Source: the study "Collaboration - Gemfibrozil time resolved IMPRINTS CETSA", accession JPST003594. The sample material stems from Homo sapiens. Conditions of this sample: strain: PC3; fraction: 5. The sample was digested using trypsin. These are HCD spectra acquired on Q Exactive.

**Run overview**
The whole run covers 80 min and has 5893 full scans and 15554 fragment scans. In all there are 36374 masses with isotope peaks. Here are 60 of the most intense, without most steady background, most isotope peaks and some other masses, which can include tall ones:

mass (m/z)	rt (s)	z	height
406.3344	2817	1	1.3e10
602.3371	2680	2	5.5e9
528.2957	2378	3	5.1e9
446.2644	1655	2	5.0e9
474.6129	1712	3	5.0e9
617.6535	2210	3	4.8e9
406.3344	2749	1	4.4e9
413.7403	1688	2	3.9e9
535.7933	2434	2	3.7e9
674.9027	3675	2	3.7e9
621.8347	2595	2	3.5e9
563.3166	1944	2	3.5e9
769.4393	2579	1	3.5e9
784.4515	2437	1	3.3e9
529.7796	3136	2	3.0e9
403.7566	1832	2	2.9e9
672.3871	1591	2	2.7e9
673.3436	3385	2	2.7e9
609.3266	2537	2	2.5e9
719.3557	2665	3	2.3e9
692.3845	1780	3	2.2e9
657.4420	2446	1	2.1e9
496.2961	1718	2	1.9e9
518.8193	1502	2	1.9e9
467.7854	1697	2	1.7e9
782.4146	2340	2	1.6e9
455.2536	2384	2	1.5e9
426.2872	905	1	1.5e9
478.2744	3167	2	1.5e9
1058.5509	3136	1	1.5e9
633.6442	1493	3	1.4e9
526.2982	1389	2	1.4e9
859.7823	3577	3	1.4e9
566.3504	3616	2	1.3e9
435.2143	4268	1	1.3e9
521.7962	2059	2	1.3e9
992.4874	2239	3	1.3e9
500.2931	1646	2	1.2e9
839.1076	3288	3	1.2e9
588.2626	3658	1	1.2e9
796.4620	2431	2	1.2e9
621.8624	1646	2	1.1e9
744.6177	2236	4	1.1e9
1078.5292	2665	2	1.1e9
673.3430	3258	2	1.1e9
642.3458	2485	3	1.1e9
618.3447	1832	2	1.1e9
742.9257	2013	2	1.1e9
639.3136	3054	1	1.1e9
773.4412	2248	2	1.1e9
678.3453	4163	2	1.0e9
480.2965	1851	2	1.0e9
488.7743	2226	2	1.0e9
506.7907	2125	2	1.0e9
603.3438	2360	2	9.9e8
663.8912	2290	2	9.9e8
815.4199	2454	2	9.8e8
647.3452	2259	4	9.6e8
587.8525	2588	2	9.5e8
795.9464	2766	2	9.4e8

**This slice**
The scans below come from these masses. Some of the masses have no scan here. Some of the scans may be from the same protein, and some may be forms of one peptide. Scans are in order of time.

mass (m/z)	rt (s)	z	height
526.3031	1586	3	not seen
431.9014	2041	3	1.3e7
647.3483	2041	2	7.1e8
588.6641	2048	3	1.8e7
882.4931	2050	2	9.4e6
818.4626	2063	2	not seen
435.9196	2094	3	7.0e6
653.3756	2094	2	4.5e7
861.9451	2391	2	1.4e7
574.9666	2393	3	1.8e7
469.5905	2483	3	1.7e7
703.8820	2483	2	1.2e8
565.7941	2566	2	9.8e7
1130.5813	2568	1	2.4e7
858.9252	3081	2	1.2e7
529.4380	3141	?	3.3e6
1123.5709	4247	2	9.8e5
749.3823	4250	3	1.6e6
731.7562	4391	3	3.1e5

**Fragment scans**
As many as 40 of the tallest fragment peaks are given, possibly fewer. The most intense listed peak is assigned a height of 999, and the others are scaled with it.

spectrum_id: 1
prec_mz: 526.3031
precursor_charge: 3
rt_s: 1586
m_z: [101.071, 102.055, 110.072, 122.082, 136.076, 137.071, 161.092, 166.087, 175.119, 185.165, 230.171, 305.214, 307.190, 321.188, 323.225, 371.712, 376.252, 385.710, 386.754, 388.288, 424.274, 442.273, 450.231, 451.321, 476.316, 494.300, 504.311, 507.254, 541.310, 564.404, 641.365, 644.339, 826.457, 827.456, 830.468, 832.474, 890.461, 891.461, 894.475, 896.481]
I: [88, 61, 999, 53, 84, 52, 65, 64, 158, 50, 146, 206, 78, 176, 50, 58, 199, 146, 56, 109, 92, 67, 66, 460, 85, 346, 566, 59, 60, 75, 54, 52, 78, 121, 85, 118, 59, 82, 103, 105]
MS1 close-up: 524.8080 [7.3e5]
Peptide call: (+304.21)-AQHEENIK(+304.21) (99%)
Peaks accounted for: 451.321 = y1, 564.404 = y2, 376.252 = b1, 504.311 = b2, 641.365 = b3, 321.188 = b3++, 385.710 = b4++, 450.231 = b5++, 507.254 = b6++, 476.316 = a2, 101.071 = imm. Q, 102.055 = imm. E, 110.072 = imm. H, 305.214 = tag ion

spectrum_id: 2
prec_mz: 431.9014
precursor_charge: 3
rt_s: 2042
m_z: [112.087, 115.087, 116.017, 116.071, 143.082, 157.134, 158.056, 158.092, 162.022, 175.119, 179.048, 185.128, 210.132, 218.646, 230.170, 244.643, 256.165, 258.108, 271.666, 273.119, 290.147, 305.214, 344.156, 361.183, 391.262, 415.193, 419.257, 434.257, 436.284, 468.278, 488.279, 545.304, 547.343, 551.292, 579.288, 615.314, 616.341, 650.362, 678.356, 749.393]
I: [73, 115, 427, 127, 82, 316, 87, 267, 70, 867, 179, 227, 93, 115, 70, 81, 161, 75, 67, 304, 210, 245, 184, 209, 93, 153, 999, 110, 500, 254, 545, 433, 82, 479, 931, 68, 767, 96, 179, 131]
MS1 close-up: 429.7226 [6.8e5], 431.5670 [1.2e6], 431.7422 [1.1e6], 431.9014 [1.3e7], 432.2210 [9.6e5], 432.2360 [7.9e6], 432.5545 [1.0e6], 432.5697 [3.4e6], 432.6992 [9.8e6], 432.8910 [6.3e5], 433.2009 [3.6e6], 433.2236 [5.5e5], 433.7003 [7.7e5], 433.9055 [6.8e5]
Peptide call: (+304.21)-NC(+57.02)VAIAADR (99%)
Peaks accounted for: 175.119 = y1, 290.147 = y2, 361.183 = y3, 545.304 = y5, 616.341 = y6, 419.257 = b1, 579.288 = b2, 678.356 = b3, 749.393 = b4, 158.092 = y1-NH3, 273.119 = y2-NH3, 344.156 = y3-NH3, 415.193 = y4-NH3, 391.262 = a1, 551.292 = a2, 650.362 = a3, 115.087 = internal-AA-CO, 143.082 = internal-AA, 157.134 = internal-AI-CO, 185.128 = internal-AI, 256.165 = internal-AIA, 258.108 = internal-AAD, 112.087 = imm. R-NH3, 305.214 = tag ion

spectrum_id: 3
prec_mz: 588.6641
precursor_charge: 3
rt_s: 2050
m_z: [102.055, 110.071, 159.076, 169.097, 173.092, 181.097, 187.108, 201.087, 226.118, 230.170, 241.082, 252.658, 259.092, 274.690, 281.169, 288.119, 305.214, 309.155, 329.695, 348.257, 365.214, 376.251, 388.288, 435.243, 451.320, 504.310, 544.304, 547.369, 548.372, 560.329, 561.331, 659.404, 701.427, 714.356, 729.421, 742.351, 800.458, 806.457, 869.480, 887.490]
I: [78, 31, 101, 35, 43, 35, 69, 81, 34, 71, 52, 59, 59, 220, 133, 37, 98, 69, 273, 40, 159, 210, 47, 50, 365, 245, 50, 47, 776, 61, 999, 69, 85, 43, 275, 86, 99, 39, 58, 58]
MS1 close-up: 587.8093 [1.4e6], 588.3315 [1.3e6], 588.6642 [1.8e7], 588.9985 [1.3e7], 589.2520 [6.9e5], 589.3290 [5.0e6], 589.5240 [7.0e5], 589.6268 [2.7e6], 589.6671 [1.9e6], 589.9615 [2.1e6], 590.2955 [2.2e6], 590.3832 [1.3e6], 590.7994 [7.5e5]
Peptide call: (+304.21)-AQGPAASAEEPK(+304.21) (99%)
Peaks accounted for: 451.320 = y1, 548.372 = y2, 274.690 = y2++, 806.457 = y4, 376.251 = b1, 504.310 = b2, 561.331 = b3, 729.421 = b5, 800.458 = b6, 887.490 = b7, 659.404 = y3-H2O, 544.304 = b3-NH3, 869.480 = b7-H2O, 348.257 = a1, 701.427 = a5, 159.076 = internal-AS, 169.097 = internal-PA, 173.092 = internal-AE-CO, 201.087 = internal-AE, 226.118 = internal-GPA, 241.082 = internal-EE-H2O, 259.092 = internal-EE, 288.119 = internal-SAE, 102.055 = imm. E, 305.214 = tag ion

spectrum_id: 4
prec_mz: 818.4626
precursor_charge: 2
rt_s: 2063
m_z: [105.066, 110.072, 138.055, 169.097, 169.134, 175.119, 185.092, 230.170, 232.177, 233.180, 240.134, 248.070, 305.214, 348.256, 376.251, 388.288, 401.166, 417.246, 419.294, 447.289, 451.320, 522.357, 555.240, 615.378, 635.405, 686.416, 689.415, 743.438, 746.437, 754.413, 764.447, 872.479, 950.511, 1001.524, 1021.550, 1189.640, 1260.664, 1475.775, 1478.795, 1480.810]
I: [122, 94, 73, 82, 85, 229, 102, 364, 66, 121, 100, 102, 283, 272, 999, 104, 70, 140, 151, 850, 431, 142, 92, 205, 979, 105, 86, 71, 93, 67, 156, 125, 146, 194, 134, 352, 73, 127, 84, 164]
Peptide call: (+304.21)-AAPAAGEEPSK(+304.21) (99%)
Peaks accounted for: 451.320 = y1, 635.405 = y3, 764.447 = y4, 950.511 = y6, 1021.550 = y7, 1189.640 = y9, 1260.664 = y10, 376.251 = b1, 447.289 = b2, 615.378 = b4, 686.416 = b5, 743.438 = b6, 872.479 = b7, 1001.524 = b8, 746.437 = y4-H2O, 348.256 = a1, 419.294 = a2, 169.097 = internal-AP, 185.092 = internal-PS, 240.134 = internal-APA, 555.240 = internal-PAAGEE, 305.214 = tag ion

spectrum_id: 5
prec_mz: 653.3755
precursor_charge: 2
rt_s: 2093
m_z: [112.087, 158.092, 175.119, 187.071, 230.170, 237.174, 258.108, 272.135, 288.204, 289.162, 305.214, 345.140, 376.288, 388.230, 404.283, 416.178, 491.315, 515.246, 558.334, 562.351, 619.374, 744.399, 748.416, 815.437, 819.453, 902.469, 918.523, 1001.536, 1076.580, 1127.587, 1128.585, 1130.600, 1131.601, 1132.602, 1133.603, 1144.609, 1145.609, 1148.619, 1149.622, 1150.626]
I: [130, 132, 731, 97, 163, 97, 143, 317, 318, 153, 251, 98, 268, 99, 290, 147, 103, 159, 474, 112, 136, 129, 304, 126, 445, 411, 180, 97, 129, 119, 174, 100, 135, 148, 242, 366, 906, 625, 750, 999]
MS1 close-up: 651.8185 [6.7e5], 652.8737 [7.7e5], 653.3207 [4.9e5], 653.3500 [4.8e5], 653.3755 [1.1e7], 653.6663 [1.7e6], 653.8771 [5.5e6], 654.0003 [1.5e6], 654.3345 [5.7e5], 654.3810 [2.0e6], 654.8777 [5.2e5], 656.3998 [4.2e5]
Peptide call: (+304.21)-VSAGEAVVNR (99%)
Peaks accounted for: 175.119 = y1, 289.162 = y2, 388.230 = y3, 558.334 = y5, 744.399 = y7, 815.437 = y8, 902.469 = y9, 404.283 = b1, 491.315 = b2, 562.351 = b3, 619.374 = b4, 748.416 = b5, 819.453 = b6, 918.523 = b7, 158.092 = y1-NH3, 272.135 = y2-NH3, 376.288 = a1, 187.071 = internal-GE, 258.108 = internal-AGE, 345.140 = internal-SAGE, 112.087 = imm. R-NH3, 305.214 = tag ion

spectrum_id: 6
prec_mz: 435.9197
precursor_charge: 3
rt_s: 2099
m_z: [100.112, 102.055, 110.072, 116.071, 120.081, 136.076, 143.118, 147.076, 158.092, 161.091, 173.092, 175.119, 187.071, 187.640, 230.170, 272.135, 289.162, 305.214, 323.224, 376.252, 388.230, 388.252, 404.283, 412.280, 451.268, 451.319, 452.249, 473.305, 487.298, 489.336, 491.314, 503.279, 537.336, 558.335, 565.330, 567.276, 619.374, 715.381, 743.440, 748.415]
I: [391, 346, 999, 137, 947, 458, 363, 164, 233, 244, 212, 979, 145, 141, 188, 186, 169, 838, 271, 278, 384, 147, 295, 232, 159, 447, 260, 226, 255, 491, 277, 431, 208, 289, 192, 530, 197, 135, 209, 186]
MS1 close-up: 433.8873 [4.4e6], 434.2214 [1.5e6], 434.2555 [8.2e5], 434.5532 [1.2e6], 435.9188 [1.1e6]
Same neutral mass as scan 5, in a different charge state and at about the same time. Shared peaks include scan 5's b1, b2, b4, b5, y1, y2, y3 and y5.
Peptide call: (+304.21)-VSAGEAVVNR (99%)
Peaks accounted for: 175.119 = y1, 289.162 = y2, 388.230 = y3, 487.298 = y4, 558.335 = y5, 404.283 = b1, 491.314 = b2, 619.374 = b4, 748.415 = b5, 158.092 = y1-NH3, 272.135 = y2-NH3, 473.305 = b2-H2O, 102.055 = imm. E, 305.214 = tag ion

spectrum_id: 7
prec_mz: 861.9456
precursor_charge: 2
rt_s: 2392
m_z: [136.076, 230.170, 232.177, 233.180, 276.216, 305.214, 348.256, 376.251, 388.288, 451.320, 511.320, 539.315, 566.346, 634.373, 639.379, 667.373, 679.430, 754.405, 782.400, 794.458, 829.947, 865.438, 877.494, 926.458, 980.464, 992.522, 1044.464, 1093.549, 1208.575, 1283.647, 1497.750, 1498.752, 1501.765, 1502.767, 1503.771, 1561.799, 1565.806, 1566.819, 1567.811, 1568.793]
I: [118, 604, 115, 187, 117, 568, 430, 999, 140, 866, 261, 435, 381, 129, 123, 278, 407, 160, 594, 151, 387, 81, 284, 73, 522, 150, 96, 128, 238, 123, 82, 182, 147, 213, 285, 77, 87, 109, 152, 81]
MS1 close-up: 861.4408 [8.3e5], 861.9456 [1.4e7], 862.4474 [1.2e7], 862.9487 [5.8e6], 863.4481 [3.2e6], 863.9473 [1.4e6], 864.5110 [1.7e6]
Peptide call: (+304.21)-AYQDM(+15.99)DIDK(+304.21) (99%)
Peaks accounted for: 451.320 = y1, 566.346 = y2, 679.430 = y3, 794.458 = y4, 376.251 = b1, 539.315 = b2, 667.373 = b3, 782.400 = b4, 1044.464 = b6, 877.494 = y5-CH4SO, 992.522 = y6-CH4SO, 1283.647 = y8-CH4SO, 865.438 = b5-CH4SO, 980.464 = b6-CH4SO, 1093.549 = b7-CH4SO, 1208.575 = b8-CH4SO, 348.256 = a1, 511.320 = a2, 639.379 = a3, 754.405 = a4, 829.947 = prec-CH4SO++, 136.076 = imm. Y, 305.214 = tag ion

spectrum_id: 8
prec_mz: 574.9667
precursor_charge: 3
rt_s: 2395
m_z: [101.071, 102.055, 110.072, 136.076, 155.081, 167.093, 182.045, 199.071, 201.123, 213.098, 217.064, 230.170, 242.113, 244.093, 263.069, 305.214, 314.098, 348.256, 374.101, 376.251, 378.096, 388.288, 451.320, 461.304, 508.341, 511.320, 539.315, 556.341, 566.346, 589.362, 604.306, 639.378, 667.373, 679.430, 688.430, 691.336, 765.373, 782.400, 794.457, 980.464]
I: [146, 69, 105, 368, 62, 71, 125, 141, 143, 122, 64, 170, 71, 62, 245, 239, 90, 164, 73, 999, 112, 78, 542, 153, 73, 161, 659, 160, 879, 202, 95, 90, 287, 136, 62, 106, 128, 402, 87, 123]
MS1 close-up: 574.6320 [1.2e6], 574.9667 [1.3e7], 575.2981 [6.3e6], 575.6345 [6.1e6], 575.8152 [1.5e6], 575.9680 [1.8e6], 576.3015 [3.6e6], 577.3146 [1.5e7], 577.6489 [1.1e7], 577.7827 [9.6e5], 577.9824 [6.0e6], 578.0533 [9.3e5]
The same neutral mass as scan 7, at another charge and at about the same time. Recurring here: that scan's b1, b2, b3, b4, y1, y2, y3 and y4.
Peptide call: (+304.21)-AYQDM(+15.99)DIDK(+304.21) (99%)
Peaks accounted for: 451.320 = y1, 566.346 = y2, 679.430 = y3, 794.457 = y4, 376.251 = b1, 539.315 = b2, 667.373 = b3, 782.400 = b4, 765.373 = b4-NH3, 980.464 = b6-CH4SO, 348.256 = a1, 511.320 = a2, 639.378 = a3, 244.093 = internal-QD, 263.069 = internal-DM(+15.99), 378.096 = internal-DM(+15.99)D, 101.071 = imm. Q, 136.076 = imm. Y, 305.214 = tag ion

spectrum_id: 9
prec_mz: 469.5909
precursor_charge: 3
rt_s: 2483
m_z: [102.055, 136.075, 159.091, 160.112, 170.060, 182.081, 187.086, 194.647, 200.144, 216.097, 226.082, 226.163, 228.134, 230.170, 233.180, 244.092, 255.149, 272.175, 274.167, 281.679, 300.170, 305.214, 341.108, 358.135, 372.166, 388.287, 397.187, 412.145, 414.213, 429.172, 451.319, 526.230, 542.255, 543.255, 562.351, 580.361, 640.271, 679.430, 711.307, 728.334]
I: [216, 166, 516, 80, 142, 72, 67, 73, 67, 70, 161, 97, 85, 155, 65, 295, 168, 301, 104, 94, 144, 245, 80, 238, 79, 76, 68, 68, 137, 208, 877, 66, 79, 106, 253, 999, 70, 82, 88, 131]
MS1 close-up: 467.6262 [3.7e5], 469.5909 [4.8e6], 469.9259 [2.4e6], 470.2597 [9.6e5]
Peptide call: WLNENAVEK(+304.21) (99%)
Peaks accounted for: 451.319 = y1, 226.163 = y1++, 580.361 = y2, 679.430 = y3, 300.170 = b2, 414.213 = b3, 543.255 = b4, 728.334 = b6, 562.351 = y2-H2O, 281.679 = y2-H2O++, 397.187 = b3-NH3, 526.230 = b4-NH3, 640.271 = b5-NH3, 711.307 = b6-NH3, 272.175 = a2, 216.097 = internal-NE-CO, 226.082 = internal-NE-H2O, 228.134 = internal-LN, 244.092 = internal-NE, 358.135 = internal-NEN, 429.172 = internal-NENA, 102.055 = imm. E, 159.091 = imm. W, 305.214 = tag ion

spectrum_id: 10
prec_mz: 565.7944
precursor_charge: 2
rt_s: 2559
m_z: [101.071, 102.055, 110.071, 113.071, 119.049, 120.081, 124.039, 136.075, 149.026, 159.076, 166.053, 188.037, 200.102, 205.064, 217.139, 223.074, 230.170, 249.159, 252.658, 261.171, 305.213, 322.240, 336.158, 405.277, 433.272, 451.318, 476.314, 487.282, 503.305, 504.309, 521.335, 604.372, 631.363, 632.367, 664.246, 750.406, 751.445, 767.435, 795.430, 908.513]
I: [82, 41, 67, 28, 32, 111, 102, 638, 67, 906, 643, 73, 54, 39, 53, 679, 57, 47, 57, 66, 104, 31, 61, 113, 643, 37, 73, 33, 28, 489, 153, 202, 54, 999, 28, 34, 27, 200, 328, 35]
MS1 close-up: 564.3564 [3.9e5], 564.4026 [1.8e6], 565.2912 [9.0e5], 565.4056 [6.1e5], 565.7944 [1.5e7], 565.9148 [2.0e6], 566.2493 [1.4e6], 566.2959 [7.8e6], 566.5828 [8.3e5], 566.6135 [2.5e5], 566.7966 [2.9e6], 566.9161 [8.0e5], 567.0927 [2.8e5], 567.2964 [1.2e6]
Peptide call: (+304.21)-QAQYLGM(+15.99) (99%)
Peaks accounted for: 166.053 = y1, 223.074 = y2, 336.158 = y3, 433.272 = b1, 504.309 = b2, 632.367 = b3, 795.430 = b4, 908.513 = b5, 102.055 = y1-CH4SO, 159.076 = y2-CH4SO, 205.064 = y2-H2O, 487.282 = b2-NH3, 405.277 = a1, 476.314 = a2, 604.372 = a3, 767.435 = a4, 200.102 = internal-AQ, 101.071 = imm. Q, 136.075 = imm. Y, 305.213 = tag ion

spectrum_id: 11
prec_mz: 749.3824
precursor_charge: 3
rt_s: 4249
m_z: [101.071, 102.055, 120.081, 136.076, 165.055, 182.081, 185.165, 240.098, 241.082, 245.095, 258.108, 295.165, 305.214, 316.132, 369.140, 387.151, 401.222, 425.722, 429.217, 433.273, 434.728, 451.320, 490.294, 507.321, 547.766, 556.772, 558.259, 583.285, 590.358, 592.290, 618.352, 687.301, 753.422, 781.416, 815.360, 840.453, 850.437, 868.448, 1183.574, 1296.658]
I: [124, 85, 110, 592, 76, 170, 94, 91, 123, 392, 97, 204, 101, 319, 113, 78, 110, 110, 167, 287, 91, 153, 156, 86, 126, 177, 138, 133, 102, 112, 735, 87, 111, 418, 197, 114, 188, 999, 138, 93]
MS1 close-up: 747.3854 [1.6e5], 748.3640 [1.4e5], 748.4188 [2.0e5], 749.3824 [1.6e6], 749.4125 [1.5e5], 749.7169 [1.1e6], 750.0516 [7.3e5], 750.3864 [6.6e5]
Peptide call: (+304.21)-QGQYSPM(+15.99)AIEEQVAVIY (98%)
Peaks accounted for: 182.081 = y1, 295.165 = y2, 433.273 = b1, 490.294 = b2, 618.352 = b3, 781.416 = b4, 868.448 = b5, 1183.574 = b8, 1296.658 = b9, 850.437 = b5-H2O, 590.358 = a3, 753.422 = a4, 840.453 = a5, 240.098 = internal-EQ-H2O, 245.095 = internal-PM(+15.99), 258.108 = internal-EQ, 316.132 = internal-PM(+15.99)A, 369.140 = internal-EEQ-H2O, 387.151 = internal-EEQ, 429.217 = internal-PM(+15.99)AI, 558.259 = internal-PM(+15.99)AIE, 687.301 = internal-PM(+15.99)AIEE, 101.071 = imm. Q, 102.055 = imm. E, 136.076 = imm. Y, 305.214 = tag ion

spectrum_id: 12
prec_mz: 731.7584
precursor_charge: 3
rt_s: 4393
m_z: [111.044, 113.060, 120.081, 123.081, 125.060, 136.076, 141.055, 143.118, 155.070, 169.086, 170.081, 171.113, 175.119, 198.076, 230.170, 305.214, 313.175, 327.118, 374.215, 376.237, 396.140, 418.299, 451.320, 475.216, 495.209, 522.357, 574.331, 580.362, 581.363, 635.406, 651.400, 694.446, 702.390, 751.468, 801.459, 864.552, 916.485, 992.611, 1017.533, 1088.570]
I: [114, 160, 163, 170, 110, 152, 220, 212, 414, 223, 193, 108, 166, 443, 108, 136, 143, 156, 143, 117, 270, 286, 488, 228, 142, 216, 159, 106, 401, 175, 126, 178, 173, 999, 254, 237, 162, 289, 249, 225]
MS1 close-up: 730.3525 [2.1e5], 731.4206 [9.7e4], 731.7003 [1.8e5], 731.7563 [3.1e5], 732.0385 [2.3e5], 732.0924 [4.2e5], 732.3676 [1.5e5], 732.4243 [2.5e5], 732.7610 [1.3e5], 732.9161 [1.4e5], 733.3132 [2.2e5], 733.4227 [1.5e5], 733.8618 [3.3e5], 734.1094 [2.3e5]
Peptide call: (+304.21)-LYIGLAGLATDVQTVAQR (99%)
Peaks accounted for: 175.119 = y1, 374.215 = y3, 574.331 = y5, 702.390 = y6, 801.459 = y7, 916.485 = y8, 1017.533 = y9, 1088.570 = y10, 418.299 = b1, 581.363 = b2, 694.446 = b3, 751.468 = b4, 864.552 = b5, 992.611 = b7, 143.118 = internal-IG-CO, 171.113 = internal-IG, 136.076 = imm. Y, 305.214 = tag ion

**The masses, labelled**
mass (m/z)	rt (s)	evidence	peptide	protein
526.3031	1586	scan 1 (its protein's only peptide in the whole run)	(+304.21)-AQHEENIK(+304.21)	GOLM2 (rests on one peptide)
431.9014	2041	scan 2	(+304.21)-NC(+57.02)VAIAADR	PSMB3
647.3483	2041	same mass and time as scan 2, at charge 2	(+304.21)-NC(+57.02)VAIAADR	PSMB3
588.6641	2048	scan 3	(+304.21)-AQGPAASAEEPK(+304.21)	BASP1
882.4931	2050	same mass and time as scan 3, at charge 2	(+304.21)-AQGPAASAEEPK(+304.21)	BASP1
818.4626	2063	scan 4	(+304.21)-AAPAAGEEPSK(+304.21)	BASP1
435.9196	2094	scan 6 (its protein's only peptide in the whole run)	(+304.21)-VSAGEAVVNR	PSMB9 (rests on one peptide)
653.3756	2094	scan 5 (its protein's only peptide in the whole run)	(+304.21)-VSAGEAVVNR	PSMB9 (rests on one peptide)
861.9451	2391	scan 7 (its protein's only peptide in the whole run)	(+304.21)-AYQDM(+15.99)DIDK(+304.21)	CHMP4A (rests on one peptide)
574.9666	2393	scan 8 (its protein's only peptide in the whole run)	(+304.21)-AYQDM(+15.99)DIDK(+304.21)	CHMP4A (rests on one peptide)
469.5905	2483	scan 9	WLNENAVEK(+304.21)	AHCY
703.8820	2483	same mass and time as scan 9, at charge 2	WLNENAVEK(+304.21)	AHCY
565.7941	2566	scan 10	(+304.21)-QAQYLGM(+15.99)	AHCY
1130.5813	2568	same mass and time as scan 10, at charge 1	(+304.21)-QAQYLGM(+15.99)	AHCY
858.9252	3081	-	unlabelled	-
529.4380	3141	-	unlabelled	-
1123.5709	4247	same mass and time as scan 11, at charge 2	(+304.21)-QGQYSPM(+15.99)AIEEQVAVIY	ATP5F1A
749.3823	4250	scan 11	(+304.21)-QGQYSPM(+15.99)AIEEQVAVIY	ATP5F1A
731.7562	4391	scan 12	(+304.21)-LYIGLAGLATDVQTVAQR	PSMB3

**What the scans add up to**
- Scans 2 and 12: 2 peptides of Proteasome subunit beta type-3 (PSMB3, P49720). These scans cover residues 18-26 and 49-66 of its 205 residues.
- Scans 3 and 4: 2 peptides of Brain acid soluble protein 1 (BASP1, P80723). These scans cover residues 133-143 and 199-210 of its 227 residues.
- Scans 9 and 10: 2 peptides of Adenosylhomocysteinase (AHCY, P23526). These scans cover residues 310-318 and 413-419 of its 432 residues.